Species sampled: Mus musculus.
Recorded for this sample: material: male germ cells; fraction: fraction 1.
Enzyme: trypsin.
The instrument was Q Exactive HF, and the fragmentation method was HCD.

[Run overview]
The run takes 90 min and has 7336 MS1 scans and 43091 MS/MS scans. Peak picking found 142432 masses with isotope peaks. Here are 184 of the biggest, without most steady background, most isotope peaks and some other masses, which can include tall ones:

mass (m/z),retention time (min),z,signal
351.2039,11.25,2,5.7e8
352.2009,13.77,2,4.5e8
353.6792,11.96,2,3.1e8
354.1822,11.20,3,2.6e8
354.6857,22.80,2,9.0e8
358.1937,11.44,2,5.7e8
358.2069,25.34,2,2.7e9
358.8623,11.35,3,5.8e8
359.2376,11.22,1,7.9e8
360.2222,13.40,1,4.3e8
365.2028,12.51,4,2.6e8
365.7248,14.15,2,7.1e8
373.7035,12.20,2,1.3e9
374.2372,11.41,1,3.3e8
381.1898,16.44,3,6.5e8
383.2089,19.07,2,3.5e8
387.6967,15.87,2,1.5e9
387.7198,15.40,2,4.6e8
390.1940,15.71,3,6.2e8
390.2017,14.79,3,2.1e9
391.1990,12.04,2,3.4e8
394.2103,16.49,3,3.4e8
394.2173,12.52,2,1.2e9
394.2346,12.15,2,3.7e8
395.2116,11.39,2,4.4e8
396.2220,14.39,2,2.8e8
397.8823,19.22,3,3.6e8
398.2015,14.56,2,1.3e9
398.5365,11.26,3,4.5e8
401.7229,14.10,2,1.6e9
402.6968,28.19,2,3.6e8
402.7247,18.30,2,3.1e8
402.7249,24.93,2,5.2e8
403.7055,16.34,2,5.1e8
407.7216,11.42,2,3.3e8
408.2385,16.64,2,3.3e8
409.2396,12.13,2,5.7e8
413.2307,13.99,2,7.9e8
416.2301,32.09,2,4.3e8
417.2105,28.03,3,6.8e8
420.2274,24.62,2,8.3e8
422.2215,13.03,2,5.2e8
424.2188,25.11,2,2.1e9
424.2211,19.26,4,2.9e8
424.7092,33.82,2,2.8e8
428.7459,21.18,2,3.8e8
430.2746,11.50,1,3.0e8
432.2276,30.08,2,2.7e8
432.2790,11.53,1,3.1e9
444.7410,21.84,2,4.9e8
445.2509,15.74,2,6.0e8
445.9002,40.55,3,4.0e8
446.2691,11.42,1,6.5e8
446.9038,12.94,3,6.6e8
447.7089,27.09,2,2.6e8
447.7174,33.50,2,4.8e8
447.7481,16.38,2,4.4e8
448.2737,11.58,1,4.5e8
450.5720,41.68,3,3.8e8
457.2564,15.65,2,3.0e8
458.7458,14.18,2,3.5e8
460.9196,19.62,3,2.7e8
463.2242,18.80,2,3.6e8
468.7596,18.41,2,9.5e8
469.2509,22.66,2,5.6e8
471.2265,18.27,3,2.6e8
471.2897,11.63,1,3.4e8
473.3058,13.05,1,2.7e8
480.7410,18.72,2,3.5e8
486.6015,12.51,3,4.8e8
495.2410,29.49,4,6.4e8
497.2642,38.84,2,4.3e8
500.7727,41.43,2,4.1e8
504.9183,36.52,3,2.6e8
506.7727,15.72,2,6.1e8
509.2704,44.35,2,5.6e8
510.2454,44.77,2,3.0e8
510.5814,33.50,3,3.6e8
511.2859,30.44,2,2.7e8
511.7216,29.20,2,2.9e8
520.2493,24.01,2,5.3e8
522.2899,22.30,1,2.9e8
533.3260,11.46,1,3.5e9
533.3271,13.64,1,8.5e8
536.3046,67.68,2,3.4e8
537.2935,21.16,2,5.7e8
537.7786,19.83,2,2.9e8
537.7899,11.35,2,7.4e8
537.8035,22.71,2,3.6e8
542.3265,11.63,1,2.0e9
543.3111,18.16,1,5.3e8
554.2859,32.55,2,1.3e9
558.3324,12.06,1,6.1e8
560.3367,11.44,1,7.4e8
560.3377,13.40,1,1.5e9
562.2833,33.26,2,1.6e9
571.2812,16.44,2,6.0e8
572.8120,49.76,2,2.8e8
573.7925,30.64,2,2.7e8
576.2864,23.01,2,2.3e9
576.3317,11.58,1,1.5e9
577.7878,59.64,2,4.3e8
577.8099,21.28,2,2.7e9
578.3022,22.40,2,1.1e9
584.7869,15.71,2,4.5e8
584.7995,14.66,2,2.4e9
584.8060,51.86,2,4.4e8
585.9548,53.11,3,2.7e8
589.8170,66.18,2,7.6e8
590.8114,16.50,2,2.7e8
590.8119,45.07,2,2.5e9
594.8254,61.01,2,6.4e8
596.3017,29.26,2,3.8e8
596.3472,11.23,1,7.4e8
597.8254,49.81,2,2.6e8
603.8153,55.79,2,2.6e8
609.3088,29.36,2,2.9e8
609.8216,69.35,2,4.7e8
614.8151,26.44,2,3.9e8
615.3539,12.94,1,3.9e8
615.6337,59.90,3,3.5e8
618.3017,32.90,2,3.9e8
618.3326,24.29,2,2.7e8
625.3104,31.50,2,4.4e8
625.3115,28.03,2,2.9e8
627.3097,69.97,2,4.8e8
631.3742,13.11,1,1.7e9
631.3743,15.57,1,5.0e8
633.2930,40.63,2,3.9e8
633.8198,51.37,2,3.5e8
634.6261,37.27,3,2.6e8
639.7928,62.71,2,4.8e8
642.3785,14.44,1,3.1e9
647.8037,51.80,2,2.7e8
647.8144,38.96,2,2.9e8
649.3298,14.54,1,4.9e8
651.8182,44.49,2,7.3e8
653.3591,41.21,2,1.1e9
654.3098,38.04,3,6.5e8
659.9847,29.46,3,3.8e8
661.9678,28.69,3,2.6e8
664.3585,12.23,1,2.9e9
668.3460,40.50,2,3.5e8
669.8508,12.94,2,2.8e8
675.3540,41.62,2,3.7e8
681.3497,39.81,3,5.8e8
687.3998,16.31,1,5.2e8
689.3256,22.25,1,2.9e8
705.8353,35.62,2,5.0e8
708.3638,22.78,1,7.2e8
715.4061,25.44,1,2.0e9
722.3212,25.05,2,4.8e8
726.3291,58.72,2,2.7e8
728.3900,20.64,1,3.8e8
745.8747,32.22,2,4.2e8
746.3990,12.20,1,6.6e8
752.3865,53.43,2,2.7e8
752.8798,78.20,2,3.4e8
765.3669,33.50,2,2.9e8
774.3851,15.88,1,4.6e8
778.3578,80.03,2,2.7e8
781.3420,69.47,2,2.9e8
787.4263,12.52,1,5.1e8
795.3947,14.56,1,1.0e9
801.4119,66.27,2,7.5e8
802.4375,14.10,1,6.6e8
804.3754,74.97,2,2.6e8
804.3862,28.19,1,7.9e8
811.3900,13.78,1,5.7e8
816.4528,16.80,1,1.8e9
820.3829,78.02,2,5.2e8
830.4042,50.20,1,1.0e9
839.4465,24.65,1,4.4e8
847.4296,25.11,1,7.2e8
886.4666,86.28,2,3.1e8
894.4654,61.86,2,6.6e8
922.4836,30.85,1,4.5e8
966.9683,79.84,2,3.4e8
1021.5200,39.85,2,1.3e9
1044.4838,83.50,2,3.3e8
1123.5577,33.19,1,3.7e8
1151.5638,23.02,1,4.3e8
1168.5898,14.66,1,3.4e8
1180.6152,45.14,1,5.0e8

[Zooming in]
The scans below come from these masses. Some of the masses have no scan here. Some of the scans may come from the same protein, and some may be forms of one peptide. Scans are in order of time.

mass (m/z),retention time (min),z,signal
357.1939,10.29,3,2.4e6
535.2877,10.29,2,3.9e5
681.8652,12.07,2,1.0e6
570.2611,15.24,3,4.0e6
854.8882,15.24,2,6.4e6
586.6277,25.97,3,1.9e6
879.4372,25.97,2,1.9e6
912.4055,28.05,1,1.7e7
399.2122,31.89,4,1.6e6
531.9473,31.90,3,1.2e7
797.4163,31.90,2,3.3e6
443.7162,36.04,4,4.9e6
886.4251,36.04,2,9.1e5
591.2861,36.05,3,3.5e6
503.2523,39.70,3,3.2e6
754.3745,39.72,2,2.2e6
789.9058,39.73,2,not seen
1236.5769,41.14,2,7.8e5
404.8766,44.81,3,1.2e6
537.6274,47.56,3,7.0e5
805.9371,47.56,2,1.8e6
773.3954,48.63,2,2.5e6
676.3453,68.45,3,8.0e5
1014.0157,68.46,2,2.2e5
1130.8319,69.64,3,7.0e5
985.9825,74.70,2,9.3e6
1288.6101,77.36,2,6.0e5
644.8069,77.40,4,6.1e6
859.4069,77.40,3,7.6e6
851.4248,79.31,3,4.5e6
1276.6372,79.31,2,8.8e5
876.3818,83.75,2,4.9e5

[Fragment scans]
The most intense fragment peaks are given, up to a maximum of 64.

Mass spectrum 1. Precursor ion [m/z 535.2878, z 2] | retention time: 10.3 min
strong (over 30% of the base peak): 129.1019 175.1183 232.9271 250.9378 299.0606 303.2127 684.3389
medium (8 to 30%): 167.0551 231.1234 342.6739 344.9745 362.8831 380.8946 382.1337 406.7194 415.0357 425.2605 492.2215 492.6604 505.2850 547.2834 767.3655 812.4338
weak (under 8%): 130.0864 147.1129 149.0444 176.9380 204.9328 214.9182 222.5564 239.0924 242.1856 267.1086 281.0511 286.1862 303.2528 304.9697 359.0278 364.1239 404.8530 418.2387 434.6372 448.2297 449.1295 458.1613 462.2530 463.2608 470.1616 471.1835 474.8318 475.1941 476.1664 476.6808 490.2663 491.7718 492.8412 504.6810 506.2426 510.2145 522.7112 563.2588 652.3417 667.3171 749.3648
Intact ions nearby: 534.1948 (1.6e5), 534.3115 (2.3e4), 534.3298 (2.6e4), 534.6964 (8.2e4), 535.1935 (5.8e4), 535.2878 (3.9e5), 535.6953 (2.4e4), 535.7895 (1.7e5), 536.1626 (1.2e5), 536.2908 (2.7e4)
Peptide: SGLKHEDKR (99%)
Annotated peaks: y1 (175.1183), int. LK (242.1856), int. HE (267.1086), y2-17 (286.1862), y2 (303.2127), y5^2+ (342.6739), int. HED-18 (364.1239), int. HED (382.1337), y6^2+ (406.7194), y3 (418.2387), b8^2+ (448.2297), y7^2+ (463.2608), y8^2+ (491.7718), b5-18 (505.2850), y4 (547.2834), b6 (652.3417), y5-17 (667.3171), y5 (684.3389), b7 (767.3655), y6 (812.4338)

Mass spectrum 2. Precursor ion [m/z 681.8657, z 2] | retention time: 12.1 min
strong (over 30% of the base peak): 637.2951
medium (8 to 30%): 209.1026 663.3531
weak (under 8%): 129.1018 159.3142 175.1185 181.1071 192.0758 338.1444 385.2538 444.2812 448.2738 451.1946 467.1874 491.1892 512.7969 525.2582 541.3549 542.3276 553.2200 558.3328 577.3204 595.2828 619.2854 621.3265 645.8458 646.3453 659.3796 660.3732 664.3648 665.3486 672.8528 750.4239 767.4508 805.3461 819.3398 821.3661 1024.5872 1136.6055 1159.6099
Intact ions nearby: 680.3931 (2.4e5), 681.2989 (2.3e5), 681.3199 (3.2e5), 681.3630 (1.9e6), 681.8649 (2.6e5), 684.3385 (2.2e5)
Peptide: AHEEKPERPLR selected as M+1 (99%)
Annotated peaks: y1 (175.1185), a2 (181.1071), b2 (209.1026), b3 (338.1444), y3 (385.2538), y7^2+ (448.2738), b4 (467.1874), y8^2+ (512.7969), y4 (541.3549), y9^2+ (577.3204), b5 (595.2828), y10^2+ (645.8458), y10^2+ isotope (646.3453), precursor-17^2+ (672.8528), y6-17 (750.4239), y6 (767.4508), y8 (1024.5872), y9-17 (1136.6055)

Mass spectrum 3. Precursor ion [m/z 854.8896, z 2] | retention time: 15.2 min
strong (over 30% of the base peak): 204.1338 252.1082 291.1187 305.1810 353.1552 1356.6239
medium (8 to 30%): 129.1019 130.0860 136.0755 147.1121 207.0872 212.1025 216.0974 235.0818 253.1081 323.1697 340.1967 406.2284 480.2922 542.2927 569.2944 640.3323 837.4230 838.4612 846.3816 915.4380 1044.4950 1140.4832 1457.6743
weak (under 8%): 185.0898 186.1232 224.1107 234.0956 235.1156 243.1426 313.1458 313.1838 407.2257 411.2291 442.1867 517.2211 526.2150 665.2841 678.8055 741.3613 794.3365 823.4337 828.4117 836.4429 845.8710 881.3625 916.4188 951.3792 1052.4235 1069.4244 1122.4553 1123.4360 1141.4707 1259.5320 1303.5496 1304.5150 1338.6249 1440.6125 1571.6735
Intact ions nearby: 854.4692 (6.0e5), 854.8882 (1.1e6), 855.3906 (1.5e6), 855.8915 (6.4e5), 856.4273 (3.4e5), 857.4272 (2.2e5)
Peptide: HNTPSQESSTAYTTGK (99%)
Annotated peaks: y1-18 (129.1019), y1-17 (130.0860), imm(Y) (136.0755), y1 (147.1121), int. PS (185.0898), y2-18 (186.1232), y2 (204.1338), int. NT (216.0974), a2 (224.1107), b2-18 (234.0956), b2-17 (235.0818), b2 (252.1082), y3 (305.1810), b3 (353.1552), y4 (406.2284), y5 (569.2944), y6 (640.3323), y13^2+ (678.8055), b7 (794.3365), y8 (828.4117), precursor-17^2+ (846.3816), b8 (881.3625), y9 (915.4380), b9-17 (951.3792), y10 (1044.4950), b10-17 (1052.4235), b11 (1140.4832), b12 (1303.5496), y13-18 (1338.6249), y13 (1356.6239), y14 (1457.6743)

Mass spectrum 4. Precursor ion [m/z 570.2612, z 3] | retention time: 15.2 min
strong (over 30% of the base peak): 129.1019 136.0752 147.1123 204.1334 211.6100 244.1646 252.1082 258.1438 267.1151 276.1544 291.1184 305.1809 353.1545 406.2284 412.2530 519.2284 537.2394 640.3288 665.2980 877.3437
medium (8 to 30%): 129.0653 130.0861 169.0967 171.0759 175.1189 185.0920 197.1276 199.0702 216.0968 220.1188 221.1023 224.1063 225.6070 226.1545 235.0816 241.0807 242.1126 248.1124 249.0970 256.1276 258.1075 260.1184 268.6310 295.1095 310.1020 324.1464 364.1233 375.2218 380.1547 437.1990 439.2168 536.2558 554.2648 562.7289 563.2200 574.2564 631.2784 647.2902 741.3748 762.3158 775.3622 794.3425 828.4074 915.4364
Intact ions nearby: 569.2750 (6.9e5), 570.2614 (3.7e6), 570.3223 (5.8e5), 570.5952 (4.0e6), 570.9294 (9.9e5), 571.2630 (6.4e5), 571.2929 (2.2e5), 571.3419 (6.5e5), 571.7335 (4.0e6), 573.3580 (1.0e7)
Same neutral mass as scan 3, in a different charge state and at about the same time. Recurring here: scan 3's b7, y1, y2, y3, y4, y6, y8 and y9.
Peptide: HNTPSQESSTAYTTGK (99%)
Annotated peaks: y1-18 (129.1019), y1-17 (130.0861), imm(Y) (136.0752), y1 (147.1123), int. PS (185.0920), y2 (204.1334), int. NT (216.0968), b4^2+ (225.6070), b2-17 (235.0816), b2 (252.1082), int. QE (258.1075), b5-18^2+ (260.1184), y3 (305.1809), b6-18^2+ (324.1464), b3 (353.1545), y4 (406.2284), int. TAYT (437.1990), b5-18 (519.2284), b5 (537.2394), y6 (640.3288), b6-18 (647.2902), b6 (665.2980), y7 (741.3748), b7 (794.3425), y8 (828.4074), y9 (915.4364)

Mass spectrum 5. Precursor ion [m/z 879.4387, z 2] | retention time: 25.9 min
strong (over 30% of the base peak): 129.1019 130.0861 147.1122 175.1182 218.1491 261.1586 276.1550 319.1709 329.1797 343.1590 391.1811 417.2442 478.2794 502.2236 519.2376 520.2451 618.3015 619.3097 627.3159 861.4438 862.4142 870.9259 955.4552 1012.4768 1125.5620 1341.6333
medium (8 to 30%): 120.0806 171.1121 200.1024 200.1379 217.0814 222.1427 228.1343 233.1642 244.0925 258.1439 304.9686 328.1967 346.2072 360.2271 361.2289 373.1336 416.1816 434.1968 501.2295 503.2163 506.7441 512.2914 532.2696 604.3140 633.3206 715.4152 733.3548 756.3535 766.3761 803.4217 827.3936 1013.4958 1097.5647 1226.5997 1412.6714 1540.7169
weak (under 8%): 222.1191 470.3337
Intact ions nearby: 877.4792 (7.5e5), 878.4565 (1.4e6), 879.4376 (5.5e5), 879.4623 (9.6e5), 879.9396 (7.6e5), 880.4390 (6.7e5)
Peptide: RQVQDEAQGLTDAQAK (99%)
Annotated peaks: y1-18 (129.1019), y1-17 (130.0861), y1 (147.1122), y2-18 (200.1379), y2 (218.1491), y3-18 (328.1967), y3-17 (329.1797), int. VQD (343.1590), y3 (346.2072), int. QDE (373.1336), y4 (417.2442), b9^2+ (506.7441), b4 (512.2914), y5 (532.2696), b5 (627.3159), y6 (633.3206), b6 (756.3535), y8 (803.4217), b7 (827.3936), precursor-17^2+ (870.9259), b8 (955.4552), b9 (1012.4768), a10 (1097.5647), b10 (1125.5620), b11 (1226.5997), b12 (1341.6333), b13 (1412.6714), b14 (1540.7169)

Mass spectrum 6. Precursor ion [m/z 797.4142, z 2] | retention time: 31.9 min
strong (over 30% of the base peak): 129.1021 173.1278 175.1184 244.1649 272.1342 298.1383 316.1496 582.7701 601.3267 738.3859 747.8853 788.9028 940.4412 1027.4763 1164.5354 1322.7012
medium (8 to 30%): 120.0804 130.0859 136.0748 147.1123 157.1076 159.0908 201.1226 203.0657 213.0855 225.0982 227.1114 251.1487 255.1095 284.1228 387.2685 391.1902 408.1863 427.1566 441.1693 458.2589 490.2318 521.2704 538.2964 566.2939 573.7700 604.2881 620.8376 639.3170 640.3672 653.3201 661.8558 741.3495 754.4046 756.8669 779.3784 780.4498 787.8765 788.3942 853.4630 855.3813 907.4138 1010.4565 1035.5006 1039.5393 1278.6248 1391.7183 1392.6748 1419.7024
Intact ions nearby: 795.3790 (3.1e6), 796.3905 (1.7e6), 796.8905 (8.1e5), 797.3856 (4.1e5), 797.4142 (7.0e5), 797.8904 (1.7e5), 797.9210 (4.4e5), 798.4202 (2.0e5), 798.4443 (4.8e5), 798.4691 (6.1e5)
Peptide: RDPSVGEHTVEVLR (90%)
Annotated peaks: y1-18 (157.1076), y1 (175.1184), b2-17 (255.1095), b2 (272.1342), y3 (387.2685), b9^2+ (490.2318), b11^2+ (604.2881), y12^2+ (661.8558), b7 (741.3495), precursor-17^2+ (788.9028), y9 (1039.5393), y12 (1322.7012), a13 (1391.7183), b13 (1419.7024)

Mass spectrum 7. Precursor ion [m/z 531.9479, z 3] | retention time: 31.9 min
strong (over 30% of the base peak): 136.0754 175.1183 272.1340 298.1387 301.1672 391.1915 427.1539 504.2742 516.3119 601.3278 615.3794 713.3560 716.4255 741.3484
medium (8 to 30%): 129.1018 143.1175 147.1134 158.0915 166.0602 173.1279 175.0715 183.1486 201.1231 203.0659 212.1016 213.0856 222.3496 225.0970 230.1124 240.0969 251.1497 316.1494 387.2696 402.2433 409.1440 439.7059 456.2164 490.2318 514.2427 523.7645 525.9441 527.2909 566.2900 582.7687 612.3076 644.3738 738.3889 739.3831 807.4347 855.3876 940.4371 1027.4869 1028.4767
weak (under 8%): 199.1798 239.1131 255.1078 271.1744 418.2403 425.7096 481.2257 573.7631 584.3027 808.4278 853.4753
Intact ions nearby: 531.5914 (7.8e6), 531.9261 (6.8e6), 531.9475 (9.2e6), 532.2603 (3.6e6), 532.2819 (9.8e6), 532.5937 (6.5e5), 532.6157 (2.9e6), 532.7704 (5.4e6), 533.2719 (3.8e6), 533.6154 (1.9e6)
Same neutral mass as scan 6, in a different charge state and at about the same time. The peaks in common include that scan's b2, b7, b9^2+, y1 and y3.
Peptide: RDPSVGEHTVEVLR (99%)
Annotated peaks: y1-17 (158.0915), y1 (175.1183), b2-17 (255.1078), y2-17 (271.1744), b2 (272.1340), y3 (387.2696), y7-18^2+ (418.2403), b8^2+ (439.7059), b4 (456.2164), b9-18^2+ (481.2257), b9^2+ (490.2318), y4 (516.3119), precursor-18^3+ (525.9441), b6 (612.3076), y5 (615.3794), a7 (713.3560), y6 (716.4255), b7 (741.3484)

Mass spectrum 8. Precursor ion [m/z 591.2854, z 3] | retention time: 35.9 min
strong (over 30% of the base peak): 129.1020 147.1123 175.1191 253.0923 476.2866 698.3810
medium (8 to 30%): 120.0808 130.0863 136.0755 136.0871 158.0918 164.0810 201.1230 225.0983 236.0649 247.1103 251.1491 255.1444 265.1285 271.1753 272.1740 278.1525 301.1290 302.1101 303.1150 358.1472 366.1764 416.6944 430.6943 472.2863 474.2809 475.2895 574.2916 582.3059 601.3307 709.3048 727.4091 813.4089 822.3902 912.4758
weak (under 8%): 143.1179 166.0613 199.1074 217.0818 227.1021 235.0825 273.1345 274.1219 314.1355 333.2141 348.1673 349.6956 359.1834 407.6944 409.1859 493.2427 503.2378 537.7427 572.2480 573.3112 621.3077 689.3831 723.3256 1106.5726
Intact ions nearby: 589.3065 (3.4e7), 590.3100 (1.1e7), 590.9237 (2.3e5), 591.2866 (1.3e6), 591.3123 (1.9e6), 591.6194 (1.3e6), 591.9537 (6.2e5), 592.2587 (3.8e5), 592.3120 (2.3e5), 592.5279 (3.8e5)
Peptide: DHLHYGHVDPESIPR (99%)
Annotated peaks: imm(Y) (136.0755), y1-17 (158.0918), y1 (175.1191), int. PE-28 (199.1074), int. SI (201.1230), int. ES (217.0818), a2 (225.0983), int. PE (227.1021), b2-18 (235.0825), int. HL (251.1491), b2 (253.0923), y2-17 (255.1444), y2 (272.1740), int. HY-28 (273.1345), int. HY (301.1290), int. PES (314.1355), b3-18 (348.1673), y6^2+ (349.6956), b3 (366.1764), int. GHVD (409.1859), b7^2+ (430.6943), y4 (472.2863), b4 (503.2378), b9^2+ (537.7427), y5 (601.3307), y6 (698.3810), b6 (723.3256), y7 (813.4089), y8 (912.4758), y10 (1106.5726)

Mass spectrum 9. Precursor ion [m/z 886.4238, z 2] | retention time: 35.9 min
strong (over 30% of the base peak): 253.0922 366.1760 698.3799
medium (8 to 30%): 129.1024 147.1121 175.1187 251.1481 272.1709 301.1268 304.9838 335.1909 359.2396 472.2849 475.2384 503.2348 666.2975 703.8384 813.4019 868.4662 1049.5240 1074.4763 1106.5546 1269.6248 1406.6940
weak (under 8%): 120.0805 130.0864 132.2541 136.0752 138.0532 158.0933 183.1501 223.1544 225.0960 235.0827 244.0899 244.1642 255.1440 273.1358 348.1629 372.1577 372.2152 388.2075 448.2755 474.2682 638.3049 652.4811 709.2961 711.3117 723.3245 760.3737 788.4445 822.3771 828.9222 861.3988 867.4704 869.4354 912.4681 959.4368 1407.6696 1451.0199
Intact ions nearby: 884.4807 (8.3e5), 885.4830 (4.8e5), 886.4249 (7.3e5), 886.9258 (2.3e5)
The same neutral mass as scan 8, at another charge and at about the same time. Shared peaks include scan 8's b6, y1, y2, y4, y6, y7, y8 and y10.
Peptide: DHLHYGHVDPESIPR (99%)
Annotated peaks: imm(Y) (136.0752), y1-17 (158.0933), y1 (175.1187), int. HL-28 (223.1544), a2 (225.0960), b2-18 (235.0827), int. HL (251.1481), b2 (253.0922), y2-17 (255.1440), y2 (272.1709), int. HY-28 (273.1358), int. HY (301.1268), b3-18 (348.1629), b3 (366.1760), int. HLH (388.2075), y4 (472.2849), a4 (475.2384), b4 (503.2348), a5 (638.3049), b5 (666.2975), y6 (698.3799), y12^2+ (703.8384), b6 (723.3245), y13^2+ (760.3737), y7 (813.4019), y14^2+ (828.9222), y8 (912.4681), b8 (959.4368), y9 (1049.5240), b9 (1074.4763), y10 (1106.5546), y11 (1269.6248), y12 (1406.6940)

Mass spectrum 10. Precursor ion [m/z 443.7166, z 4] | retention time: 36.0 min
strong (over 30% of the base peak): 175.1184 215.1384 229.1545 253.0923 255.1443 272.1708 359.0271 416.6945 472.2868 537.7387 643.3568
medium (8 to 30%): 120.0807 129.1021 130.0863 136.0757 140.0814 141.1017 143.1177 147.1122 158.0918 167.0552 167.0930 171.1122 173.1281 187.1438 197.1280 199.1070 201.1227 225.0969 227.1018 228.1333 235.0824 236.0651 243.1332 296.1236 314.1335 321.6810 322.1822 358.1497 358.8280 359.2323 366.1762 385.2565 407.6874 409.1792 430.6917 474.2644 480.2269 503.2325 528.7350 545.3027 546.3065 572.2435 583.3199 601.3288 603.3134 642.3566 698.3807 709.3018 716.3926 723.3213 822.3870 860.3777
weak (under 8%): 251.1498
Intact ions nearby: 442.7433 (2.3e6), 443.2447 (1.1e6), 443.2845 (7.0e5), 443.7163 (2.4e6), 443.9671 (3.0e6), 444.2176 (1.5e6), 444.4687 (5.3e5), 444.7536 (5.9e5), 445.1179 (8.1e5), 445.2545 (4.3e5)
The same neutral mass as scan 8, at another charge and at about the same time. Recurring here: scan 8's b6, b7^2+, b9^2+, y1, y2, y4, y5 and y6.
Peptide: DHLHYGHVDPESIPR (99%)
Annotated peaks: imm(Y) (136.0757), y1-17 (158.0918), int. SI-28 (173.1281), y1 (175.1184), int. PE-28 (199.1070), int. SI (201.1227), a2 (225.0969), int. PE (227.1018), y4-17^2+ (228.1333), b2-18 (235.0824), int. HL (251.1498), b2 (253.0923), y2-17 (255.1443), y2 (272.1708), int. PES-18 (296.1236), int. PES (314.1335), int. HYG (358.1497), b9^3+ (358.8280), b3 (366.1762), y3 (385.2565), int. GHVD (409.1792), b7^2+ (430.6917), y4 (472.2868), b8^2+ (480.2269), b4 (503.2325), b9-18^2+ (528.7350), b9^2+ (537.7387), y5-18 (583.3199), y5 (601.3288), y6 (698.3807), b6 (723.3213), b7 (860.3777)

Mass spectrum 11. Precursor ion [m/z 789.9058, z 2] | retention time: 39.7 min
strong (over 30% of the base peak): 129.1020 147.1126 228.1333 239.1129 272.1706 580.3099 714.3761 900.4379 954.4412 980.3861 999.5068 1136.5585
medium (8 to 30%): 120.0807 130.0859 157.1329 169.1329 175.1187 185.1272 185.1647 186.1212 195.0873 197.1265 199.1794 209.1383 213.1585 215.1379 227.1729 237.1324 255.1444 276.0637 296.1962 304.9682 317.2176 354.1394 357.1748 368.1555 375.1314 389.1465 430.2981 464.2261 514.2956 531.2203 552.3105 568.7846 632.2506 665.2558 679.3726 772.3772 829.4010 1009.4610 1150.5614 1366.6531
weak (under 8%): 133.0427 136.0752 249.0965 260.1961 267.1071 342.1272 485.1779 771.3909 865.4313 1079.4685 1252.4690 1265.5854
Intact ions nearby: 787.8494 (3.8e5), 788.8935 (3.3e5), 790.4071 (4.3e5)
Peptide: VLTEHVADAELEPR (99%)
Annotated peaks: y1 (175.1187), a2 (185.1647), b2 (213.1585), y2-17 (255.1444), y2 (272.1706), b3-18 (296.1962), int. VADA (357.1748), int. TEH (368.1555), y4 (514.2956), a5 (552.3105), y10^2+ (568.7846), b5 (580.3099), b6 (679.3726), y6 (714.3761), y7 (829.4010), b8 (865.4313), y8 (900.4379), y9 (999.5068), y10 (1136.5585), y12 (1366.6531)

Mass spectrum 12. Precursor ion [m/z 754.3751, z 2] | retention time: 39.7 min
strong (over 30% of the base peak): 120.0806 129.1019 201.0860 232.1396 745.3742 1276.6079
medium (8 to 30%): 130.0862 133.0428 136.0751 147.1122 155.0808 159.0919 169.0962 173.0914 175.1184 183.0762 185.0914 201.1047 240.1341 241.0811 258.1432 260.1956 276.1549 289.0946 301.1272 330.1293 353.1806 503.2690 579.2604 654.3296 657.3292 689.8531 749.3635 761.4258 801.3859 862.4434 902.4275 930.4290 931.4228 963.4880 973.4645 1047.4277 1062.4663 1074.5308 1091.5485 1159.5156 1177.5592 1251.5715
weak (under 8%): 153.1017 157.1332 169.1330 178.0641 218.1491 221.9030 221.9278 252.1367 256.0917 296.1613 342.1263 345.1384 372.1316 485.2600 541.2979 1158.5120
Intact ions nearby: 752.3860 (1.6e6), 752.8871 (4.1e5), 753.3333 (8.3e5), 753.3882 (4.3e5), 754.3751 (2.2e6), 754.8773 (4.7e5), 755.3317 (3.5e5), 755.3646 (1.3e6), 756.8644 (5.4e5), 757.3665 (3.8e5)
Peptide: EAIGFATTVDRDGR (90%)
Annotated peaks: imm(F) (120.0806), a2 (173.0914), y1 (175.1184), b2-18 (183.0762), b2 (201.0860), y2 (232.1396), b3-18 (296.1613), b4-18 (353.1806), y4-18 (485.2600), y4 (503.2690), y12^2+ (654.3296), y13^2+ (689.8531), precursor-18^2+ (745.3742), y7-17 (801.3859), y8-17 (902.4275), y9-17 (973.4645), y11-17 (1177.5592), b12 (1276.6079)
Probable co-eluting peptide: ASVC(+57.02)QTIGISSEEK, 2+, precursor 754.86. Ions: y1 (147.1122), b3 (258.1432), y2 (276.1549), y5 (579.2604), y7 (749.3635), y8 (862.4434), y9 (963.4880), y10 (1091.5485)

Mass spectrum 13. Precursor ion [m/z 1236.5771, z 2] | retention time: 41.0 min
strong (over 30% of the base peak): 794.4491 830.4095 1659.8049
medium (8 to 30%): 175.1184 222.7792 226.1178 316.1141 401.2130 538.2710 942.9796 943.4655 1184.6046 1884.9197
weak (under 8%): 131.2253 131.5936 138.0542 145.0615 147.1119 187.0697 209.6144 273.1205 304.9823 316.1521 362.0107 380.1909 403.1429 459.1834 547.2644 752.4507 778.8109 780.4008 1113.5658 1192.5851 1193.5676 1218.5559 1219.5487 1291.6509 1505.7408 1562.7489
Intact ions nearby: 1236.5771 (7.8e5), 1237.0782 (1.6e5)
Peptide: (+42.01)-SGESGQPQPGPSHAGLYLEHPER (99%)
Annotated peaks: int. SG (145.0615), y1 (175.1184), b2 (187.0697), int. QP (226.1178), int. SGQ (273.1205), b3 (316.1141), int. LEH (380.1909), y3 (401.2130), b4 (403.1429), y4 (538.2710), int. PGPSHA (547.2644), y6 (780.4008), y15^2+ (830.4095), y17^2+ (942.9796), y7 (943.4655), y9 (1113.5658), y10 (1184.6046), y13 (1505.7408), y14 (1562.7489), y15 (1659.8049), y17 (1884.9197)

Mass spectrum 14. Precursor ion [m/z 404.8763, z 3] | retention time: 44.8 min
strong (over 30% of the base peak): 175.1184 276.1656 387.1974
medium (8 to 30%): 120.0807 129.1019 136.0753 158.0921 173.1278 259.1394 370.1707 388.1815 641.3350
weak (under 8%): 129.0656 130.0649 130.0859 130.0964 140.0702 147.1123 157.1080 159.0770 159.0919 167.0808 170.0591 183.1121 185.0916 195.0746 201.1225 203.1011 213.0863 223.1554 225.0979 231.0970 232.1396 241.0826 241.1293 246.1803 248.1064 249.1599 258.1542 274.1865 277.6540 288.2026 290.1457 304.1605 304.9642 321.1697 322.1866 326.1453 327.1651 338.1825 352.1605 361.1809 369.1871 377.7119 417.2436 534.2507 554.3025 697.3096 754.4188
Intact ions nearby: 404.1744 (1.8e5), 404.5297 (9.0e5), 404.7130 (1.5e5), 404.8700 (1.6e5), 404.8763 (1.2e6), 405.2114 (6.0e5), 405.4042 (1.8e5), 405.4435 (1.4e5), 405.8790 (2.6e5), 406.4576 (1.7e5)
Peptide: EESLLSHIER (99%)
Annotated peaks: y1-18 (157.1080), y1-17 (158.0921), y1 (175.1184), a2 (231.0970), b2-18 (241.0826), y4^2+ (277.6540), y2 (304.1605), y5^2+ (321.1697), int. LSH (338.1825), y6^2+ (377.7119), y3 (417.2436), y4 (554.3025), y5 (641.3350), y6 (754.4188)

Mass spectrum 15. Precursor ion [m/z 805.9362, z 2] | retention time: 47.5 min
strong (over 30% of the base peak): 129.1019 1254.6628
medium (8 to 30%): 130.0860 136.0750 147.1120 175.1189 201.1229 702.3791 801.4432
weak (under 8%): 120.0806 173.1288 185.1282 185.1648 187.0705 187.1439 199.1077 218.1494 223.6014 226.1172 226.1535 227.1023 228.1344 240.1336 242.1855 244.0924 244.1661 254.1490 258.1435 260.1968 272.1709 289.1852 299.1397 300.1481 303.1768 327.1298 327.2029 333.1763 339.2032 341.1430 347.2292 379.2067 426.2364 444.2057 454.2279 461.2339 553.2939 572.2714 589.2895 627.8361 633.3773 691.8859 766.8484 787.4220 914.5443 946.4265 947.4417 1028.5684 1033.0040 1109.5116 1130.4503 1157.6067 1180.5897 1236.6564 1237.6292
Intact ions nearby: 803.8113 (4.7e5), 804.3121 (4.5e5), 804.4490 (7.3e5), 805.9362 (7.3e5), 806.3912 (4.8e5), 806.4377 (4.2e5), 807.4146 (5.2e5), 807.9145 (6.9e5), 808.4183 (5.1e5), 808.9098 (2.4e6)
Peptide: DLKPENIVLQQGEK (99%)
Annotated peaks: y1-18 (129.1019), y1-17 (130.0860), y1 (147.1120), a2 (201.1229), y2-18 (258.1435), int. NIV (327.2029), y3 (333.1763), b3-18 (339.2032), int. PEN (341.1430), y4-17 (444.2057), int. PENI (454.2279), y4 (461.2339), int. PENIV (553.2939), y5-17 (572.2714), y5 (589.2895), y11^2+ (627.8361), y12^2+ (691.8859), y6 (702.3791), y7 (801.4432), y9 (1028.5684), y10 (1157.6067), y11-18 (1236.6564), y11-17 (1237.6292), y11 (1254.6628)

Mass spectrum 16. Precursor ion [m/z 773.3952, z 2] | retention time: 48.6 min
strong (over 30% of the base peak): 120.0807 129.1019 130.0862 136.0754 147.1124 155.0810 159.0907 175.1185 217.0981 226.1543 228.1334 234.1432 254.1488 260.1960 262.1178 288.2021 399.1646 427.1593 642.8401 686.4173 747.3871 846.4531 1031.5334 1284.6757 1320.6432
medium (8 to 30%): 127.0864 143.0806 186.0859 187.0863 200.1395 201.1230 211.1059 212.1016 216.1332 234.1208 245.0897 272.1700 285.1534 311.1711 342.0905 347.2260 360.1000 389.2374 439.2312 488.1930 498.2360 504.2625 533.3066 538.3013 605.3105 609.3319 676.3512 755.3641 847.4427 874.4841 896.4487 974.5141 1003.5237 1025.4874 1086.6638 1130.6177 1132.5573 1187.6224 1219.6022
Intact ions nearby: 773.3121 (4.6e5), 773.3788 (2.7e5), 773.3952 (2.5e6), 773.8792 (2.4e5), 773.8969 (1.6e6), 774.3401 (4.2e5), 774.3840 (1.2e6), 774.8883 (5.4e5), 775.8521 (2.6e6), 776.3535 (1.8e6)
Peptide: FNPGVGQVAATDEIK (99%)
Annotated peaks: imm(F) (120.0807), int. PG-28 (127.0864), y1-18 (129.1019), y1-17 (130.0862), int. AA (143.0806), y1 (147.1124), int. PG (155.0810), int. GQ (186.0859), int. QV-28 (200.1395), int. NP (212.1016), int. QV (228.1334), a2 (234.1208), b2-17 (245.0897), int. PGV (254.1488), y2 (260.1960), b2 (262.1178), int. VGQ (285.1534), int. PGVG (311.1711), y3 (389.2374), b4-17 (399.1646), int. PGVGQ (439.2312), b5-17 (498.2360), y4 (504.2625), y5 (605.3105), y13^2+ (642.8401), y6 (676.3512), y7 (747.3871), y8 (846.4531), y9 (974.5141), y10 (1031.5334), y12 (1187.6224), y13 (1284.6757)

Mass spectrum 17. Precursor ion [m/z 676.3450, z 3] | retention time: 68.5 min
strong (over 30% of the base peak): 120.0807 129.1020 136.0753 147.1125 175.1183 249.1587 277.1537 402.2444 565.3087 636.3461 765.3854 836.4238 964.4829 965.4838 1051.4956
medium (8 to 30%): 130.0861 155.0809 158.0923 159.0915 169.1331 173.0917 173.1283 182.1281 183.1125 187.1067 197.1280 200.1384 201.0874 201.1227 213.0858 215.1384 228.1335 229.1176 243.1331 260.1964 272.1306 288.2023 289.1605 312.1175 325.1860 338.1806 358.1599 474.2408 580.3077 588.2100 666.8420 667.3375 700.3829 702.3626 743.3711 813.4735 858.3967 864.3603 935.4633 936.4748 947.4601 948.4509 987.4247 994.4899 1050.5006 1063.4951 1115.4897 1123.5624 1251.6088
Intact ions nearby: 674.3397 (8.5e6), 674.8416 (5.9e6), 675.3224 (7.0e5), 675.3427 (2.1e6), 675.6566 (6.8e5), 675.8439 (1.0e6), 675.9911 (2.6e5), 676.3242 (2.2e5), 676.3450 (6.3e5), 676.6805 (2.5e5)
Peptide: KLITEDLVQEN(+0.98)YLEYR (99%)
Annotated peaks: imm(Y) (136.0753), y1-17 (158.0923), b3-18^2+ (169.1331), y1 (175.1183), y2 (338.1806), int. EDL (358.1599), y4 (580.3077), b6 (700.3829), y5 (743.3711), b7 (813.4735), b14-18^2+ (836.4238), y6 (858.3967), y7 (987.4247), y8 (1115.4897)

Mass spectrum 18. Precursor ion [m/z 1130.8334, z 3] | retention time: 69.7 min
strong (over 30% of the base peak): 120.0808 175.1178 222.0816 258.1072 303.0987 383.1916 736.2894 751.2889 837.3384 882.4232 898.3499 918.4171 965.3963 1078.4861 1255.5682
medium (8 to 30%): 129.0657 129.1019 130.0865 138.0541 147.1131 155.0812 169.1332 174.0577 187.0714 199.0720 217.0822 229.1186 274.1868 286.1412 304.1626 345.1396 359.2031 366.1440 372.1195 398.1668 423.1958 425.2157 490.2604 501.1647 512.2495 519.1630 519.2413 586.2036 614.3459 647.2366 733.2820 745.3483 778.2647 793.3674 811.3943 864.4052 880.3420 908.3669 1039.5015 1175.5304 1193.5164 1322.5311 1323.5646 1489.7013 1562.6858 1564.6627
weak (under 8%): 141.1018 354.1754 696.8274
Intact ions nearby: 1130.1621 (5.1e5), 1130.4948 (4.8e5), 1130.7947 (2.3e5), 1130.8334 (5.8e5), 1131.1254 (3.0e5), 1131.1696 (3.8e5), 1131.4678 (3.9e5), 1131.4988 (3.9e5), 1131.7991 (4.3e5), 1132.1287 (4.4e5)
Peptide: AGEISAGGPAAPVADLMDNSNQEDLGATGC(+57.02)DQEK selected as M+2 (90%)
Annotated peaks: b2 (129.0657), y1-18 (129.1019), y1-17 (130.0865), y1 (147.1131), b3 (258.1072), int. VAD (286.1412), int. PVAD (383.1916), y4 (519.2413), y6 (736.2894), b10 (811.3943), y7 (837.3384), b11-18 (864.4052), b11 (882.4232), y8 (908.3669), y9 (965.3963), y10 (1078.4861), y11 (1193.5164), y12 (1322.5311), y14 (1564.6627)

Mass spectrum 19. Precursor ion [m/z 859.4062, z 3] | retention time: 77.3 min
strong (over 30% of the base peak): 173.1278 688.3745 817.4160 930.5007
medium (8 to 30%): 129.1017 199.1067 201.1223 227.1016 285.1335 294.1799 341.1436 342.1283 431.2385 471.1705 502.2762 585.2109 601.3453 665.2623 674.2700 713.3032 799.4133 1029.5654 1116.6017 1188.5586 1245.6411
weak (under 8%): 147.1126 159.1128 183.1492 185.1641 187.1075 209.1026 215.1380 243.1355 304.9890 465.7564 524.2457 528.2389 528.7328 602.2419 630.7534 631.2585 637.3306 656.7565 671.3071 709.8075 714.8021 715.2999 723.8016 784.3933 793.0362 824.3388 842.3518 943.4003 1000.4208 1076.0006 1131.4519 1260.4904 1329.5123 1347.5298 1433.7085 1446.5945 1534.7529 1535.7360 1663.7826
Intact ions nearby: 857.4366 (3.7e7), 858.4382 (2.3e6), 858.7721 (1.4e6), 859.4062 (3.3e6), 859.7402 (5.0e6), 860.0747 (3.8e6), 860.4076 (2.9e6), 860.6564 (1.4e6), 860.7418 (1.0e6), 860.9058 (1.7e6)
Peptide: SLPEDENKETGMESVIESVAHFK (99%)
Annotated peaks: y1-18 (129.1017), y1 (147.1126), int. SV-28 (159.1128), a2 (173.1278), int. SV (187.1075), int. PE-28 (199.1067), b2 (201.1223), int. AH (209.1026), int. IE-28 (215.1380), int. PE (227.1016), int. IE (243.1355), int. HF (285.1335), y2 (294.1799), int. PED (342.1283), y3 (431.2385), y8^2+ (465.7564), int. PEDE (471.1705), y4 (502.2762), int. PEDEN (585.2109), y5 (601.3453), y6 (688.3745), int. PEDENK (713.3032), y7-18 (799.4133), y7 (817.4160), y8 (930.5007), y9 (1029.5654), y10 (1116.6017), y21^2+ (1188.5586), y11 (1245.6411), y13 (1433.7085), y14 (1534.7529), y15 (1663.7826)

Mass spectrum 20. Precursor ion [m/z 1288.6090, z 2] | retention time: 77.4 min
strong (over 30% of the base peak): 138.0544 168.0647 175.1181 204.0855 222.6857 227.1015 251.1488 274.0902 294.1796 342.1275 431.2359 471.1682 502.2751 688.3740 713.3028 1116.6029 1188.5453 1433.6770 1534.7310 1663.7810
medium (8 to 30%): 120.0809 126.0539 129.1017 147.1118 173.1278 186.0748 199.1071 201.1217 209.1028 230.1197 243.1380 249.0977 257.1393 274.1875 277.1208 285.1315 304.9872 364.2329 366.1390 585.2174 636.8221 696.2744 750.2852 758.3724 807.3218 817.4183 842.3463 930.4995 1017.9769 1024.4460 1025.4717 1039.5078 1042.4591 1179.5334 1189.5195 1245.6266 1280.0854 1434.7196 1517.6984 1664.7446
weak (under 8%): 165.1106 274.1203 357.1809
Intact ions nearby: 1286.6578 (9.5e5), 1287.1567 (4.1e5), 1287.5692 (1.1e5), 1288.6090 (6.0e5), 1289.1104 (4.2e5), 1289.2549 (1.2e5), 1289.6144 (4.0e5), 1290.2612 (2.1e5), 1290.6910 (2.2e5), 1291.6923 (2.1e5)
The same neutral mass as scan 19, in a different charge state and at about the same time. Shared peaks include that scan's y7, y8, y10, y11, y13, y14, y15 and y21^2+.
Peptide: SLPEDENKETGMESVIESVAHFK (99%)
Annotated peaks: imm(F) (120.0809), y1-18 (129.1017), y1 (147.1118), a2 (173.1278), b2 (201.1217), y2 (294.1796), int. PED (342.1275), y3 (431.2359), int. PEDE (471.1682), y4 (502.2751), y6 (688.3740), int. PEDENK (713.3028), y7 (817.4183), y8 (930.4995), y18^2+ (1017.9769), b9-18 (1024.4460), b9 (1042.4591), y10 (1116.6029), y21-18^2+ (1179.5334), y21^2+ (1188.5453), y11 (1245.6266), precursor-17^2+ (1280.0854), y13 (1433.6770), y14-17 (1517.6984), y14 (1534.7310), y15 (1663.7810)

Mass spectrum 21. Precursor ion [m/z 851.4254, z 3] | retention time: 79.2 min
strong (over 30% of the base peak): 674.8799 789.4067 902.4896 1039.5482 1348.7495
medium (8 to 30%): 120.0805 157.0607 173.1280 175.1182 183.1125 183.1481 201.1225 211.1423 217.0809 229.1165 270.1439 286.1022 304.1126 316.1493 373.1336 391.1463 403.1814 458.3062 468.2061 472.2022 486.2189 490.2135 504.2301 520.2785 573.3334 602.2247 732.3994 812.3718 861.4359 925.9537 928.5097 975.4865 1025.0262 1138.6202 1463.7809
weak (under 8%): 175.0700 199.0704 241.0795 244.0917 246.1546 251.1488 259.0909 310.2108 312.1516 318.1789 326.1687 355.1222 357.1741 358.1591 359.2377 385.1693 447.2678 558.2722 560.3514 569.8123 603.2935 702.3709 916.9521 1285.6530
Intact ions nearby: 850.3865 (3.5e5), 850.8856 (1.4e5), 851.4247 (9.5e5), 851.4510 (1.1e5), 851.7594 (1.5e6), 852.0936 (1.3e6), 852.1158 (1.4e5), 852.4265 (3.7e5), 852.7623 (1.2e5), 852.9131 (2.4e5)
Peptide: LSSSEVVEEEDPLVHLSEDVIAR (99%)
Annotated peaks: int. SS-18 (157.0607), a2 (173.1280), int. SS (175.0700), y1 (175.1182), b2-18 (183.1125), int. PL-28 (183.1481), int. SE-18 (199.0704), b2 (201.1225), int. PL (211.1423), int. SE (217.0809), int. EV (229.1165), int. EE-18 (241.0795), y2 (246.1546), int. HL (251.1488), int. EE (259.0909), b3-18 (270.1439), int. SSE-18 (286.1022), int. SSE (304.1126), int. PLV (310.2108), int. SEV (316.1493), int. DPL (326.1687), b4-18 (357.1741), int. VEE (358.1591), y3 (359.2377), int. SSSE (391.1463), int. SSEV (403.1814), int. PLVH (447.2678), y4 (458.3062), b5-18 (486.2189), b5 (504.2301), y9^2+ (520.2785), int. PLVHL (560.3514), y10^2+ (569.8123), y5 (573.3334), b6 (603.2935), y12^2+ (674.8799), b7 (702.3709), y13^2+ (732.3994), y7 (789.4067), y15^2+ (861.4359), y8 (902.4896), b17-18^2+ (916.9521), b17^2+ (925.9537), y17^2+ (975.4865), y18^2+ (1025.0262), y9 (1039.5482), y10 (1138.6202), y12 (1348.7495), y13 (1463.7809)

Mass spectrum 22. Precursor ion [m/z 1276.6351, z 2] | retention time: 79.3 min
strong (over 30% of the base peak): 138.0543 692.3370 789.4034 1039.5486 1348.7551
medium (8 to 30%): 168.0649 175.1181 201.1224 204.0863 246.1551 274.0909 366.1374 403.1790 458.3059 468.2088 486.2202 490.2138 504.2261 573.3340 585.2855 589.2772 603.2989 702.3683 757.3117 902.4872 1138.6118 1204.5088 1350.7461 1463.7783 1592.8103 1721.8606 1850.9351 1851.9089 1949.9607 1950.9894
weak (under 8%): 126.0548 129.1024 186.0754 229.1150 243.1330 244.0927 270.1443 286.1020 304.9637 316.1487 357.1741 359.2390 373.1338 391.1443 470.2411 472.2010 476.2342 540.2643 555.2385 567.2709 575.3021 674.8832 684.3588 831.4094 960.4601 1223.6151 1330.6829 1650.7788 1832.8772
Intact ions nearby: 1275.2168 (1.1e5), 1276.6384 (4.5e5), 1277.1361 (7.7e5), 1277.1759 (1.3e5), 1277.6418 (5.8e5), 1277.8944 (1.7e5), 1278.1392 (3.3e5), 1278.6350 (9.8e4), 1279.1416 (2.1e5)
The same neutral mass as scan 21, in a different charge state and at about the same time. Recurring here: scan 21's y5, y7, y8, y9, y10, y12, y12^2+ and y13.
Peptide: LSSSEVVEEEDPLVHLSEDVIAR (99%)
Annotated peaks: y1 (175.1181), b2 (201.1224), int. EV (229.1150), y2 (246.1551), b3-18 (270.1443), int. SEV (316.1487), b4-18 (357.1741), y3 (359.2390), int. SSSE (391.1443), int. SSEV (403.1790), y4 (458.3059), a5 (476.2342), b5-18 (486.2202), b5 (504.2261), y5 (573.3340), a6 (575.3021), b6-18 (585.2855), b6 (603.2989), y12^2+ (674.8832), b7-18 (684.3588), b7 (702.3683), y7 (789.4034), b8 (831.4094), y8 (902.4872), b9 (960.4601), y9 (1039.5486), y10 (1138.6118), b11 (1204.5088), y12 (1348.7551), y13 (1463.7783), y14 (1592.8103), b15 (1650.7788), y15 (1721.8606), b17-18 (1832.8772), y17 (1949.9607)

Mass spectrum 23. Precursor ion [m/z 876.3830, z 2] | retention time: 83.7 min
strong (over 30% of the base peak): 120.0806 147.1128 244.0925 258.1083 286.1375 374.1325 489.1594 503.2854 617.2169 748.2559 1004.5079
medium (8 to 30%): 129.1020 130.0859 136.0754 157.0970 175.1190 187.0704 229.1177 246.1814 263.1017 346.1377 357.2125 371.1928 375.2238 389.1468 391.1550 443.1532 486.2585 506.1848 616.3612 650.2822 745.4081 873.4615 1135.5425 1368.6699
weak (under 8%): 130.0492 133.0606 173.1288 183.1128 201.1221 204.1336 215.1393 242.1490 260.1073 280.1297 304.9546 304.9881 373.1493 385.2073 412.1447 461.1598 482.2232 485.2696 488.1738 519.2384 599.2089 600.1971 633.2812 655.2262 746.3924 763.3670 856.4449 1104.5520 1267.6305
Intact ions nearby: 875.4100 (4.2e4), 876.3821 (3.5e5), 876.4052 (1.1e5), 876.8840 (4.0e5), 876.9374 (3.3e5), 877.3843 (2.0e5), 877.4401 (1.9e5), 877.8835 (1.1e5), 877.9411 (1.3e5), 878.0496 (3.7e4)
Peptide: (-17.03)-QDFDQMMQEIQEVK (99%)
Annotated peaks: imm(F) (120.0806), y1-18 (129.1020), y1-17 (130.0859), y1 (147.1128), int. EV-28 (201.1221), int. EV (229.1177), int. IQ (242.1490), int. DQ (244.0925), y2 (246.1814), int. QE (258.1083), int. QM (260.1073), int. DF (263.1017), a3 (346.1377), y3-18 (357.2125), int. QEI (371.1928), b3 (374.1325), y3 (375.2238), int. MQE (389.1468), y4-18 (485.2696), y4-17 (486.2585), b4 (489.1594), y4 (503.2854), int. DFDQ (506.1848), b5-18 (599.2089), b5-17 (600.1971), y5 (616.3612), b5 (617.2169), y6 (745.4081), b6 (748.2559), y12^2+ (763.3670), y7-17 (856.4449), y7 (873.4615), y8 (1004.5079), y9 (1135.5425)
Probable co-eluting peptide: VGEVTYVELLMDAEGK, 2+, precursor 876.94. Ions: b2 (157.0970), y2 (204.1336), b3 (286.1375), b4 (385.2073), y5 (519.2384), y6 (650.2822), y10 (1104.5520), y12 (1368.6699)

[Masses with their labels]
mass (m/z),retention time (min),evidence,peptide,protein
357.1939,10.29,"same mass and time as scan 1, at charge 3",SGLKHEDKR,Serbp1
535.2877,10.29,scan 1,SGLKHEDKR,Serbp1
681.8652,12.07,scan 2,AHEEKPERPLR selected as M+1,Radx
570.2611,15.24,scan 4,HNTPSQESSTAYTTGK,Radx
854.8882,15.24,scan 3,HNTPSQESSTAYTTGK,Radx
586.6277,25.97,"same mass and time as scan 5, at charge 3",RQVQDEAQGLTDAQAK,MCG1035416 (A0ABJ3HKR0)
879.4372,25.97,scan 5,RQVQDEAQGLTDAQAK,MCG1035416 (A0ABJ3HKR0)
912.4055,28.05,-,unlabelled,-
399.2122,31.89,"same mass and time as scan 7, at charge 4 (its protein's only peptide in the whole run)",RDPSVGEHTVEVLR,Amacr (rests on one peptide)
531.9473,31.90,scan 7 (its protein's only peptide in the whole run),RDPSVGEHTVEVLR,Amacr (rests on one peptide)
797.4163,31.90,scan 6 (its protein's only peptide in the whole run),RDPSVGEHTVEVLR,Amacr (rests on one peptide)
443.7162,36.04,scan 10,DHLHYGHVDPESIPR,Radx
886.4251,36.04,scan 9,DHLHYGHVDPESIPR,Radx
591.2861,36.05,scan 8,DHLHYGHVDPESIPR,Radx
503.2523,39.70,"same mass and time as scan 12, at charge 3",EAIGFATTVDRDGR,Ubr2
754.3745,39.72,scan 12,EAIGFATTVDRDGR,Ubr2
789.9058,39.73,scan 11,VLTEHVADAELEPR,Dnph1
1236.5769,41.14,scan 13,(+42.01)-SGESGQPQPGPSHAGLYLEHPER,Radx
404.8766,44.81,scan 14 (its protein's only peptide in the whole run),EESLLSHIER,Znf516 (rests on one peptide)
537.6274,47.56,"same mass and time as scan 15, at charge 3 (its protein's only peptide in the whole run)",DLKPENIVLQQGEK,Ikbkb (rests on one peptide)
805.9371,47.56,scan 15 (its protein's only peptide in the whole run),DLKPENIVLQQGEK,Ikbkb (rests on one peptide)
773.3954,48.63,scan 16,FNPGVGQVAATDEIK,Ubr2
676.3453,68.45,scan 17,KLITEDLVQEN(+0.98)YLEYR,MCG1035416 (A0ABJ3HKR0)
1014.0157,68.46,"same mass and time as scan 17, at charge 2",KLITEDLVQEN(+0.98)YLEYR,MCG1035416 (A0ABJ3HKR0)
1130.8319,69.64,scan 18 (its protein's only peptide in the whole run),AGEISAGGPAAPVADLMDNSNQEDLGATGC(+57.02)DQEK selected as M+2,Rhox2a (rests on one peptide)
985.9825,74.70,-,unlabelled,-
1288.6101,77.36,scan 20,SLPEDENKETGMESVIESVAHFK,Ubr2
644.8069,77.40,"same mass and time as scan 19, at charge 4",SLPEDENKETGMESVIESVAHFK,Ubr2
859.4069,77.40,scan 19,SLPEDENKETGMESVIESVAHFK,Ubr2
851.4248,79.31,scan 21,LSSSEVVEEEDPLVHLSEDVIAR,Ubr2
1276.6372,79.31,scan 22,LSSSEVVEEEDPLVHLSEDVIAR,Ubr2
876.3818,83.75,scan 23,(-17.03)-QDFDQMMQEIQEVK,Slc30a9

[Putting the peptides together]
- Scans 2, 3, 4, 8, 9, 10 and 13: 4 peptides of RPA-related protein RADX (Radx, Q8C779). These scans cover residues 2-24, 172-182, 654-669 and 692-706 of its 850 residues.
- Scans 5 and 17: 2 peptides of MCG1035416 (mCG_1035416, A0ABJ3HKR0). These scans cover residues 16-31 and 241-256 of its 340 residues.
- Scans 12, 16, 19, 20, 21 and 22: 4 peptides of E3 ubiquitin-protein ligase UBR2 (Ubr2, Q6WKZ8). These scans cover residues 168-190, 256-269, 765-779 and 799-821 of its 1755 residues.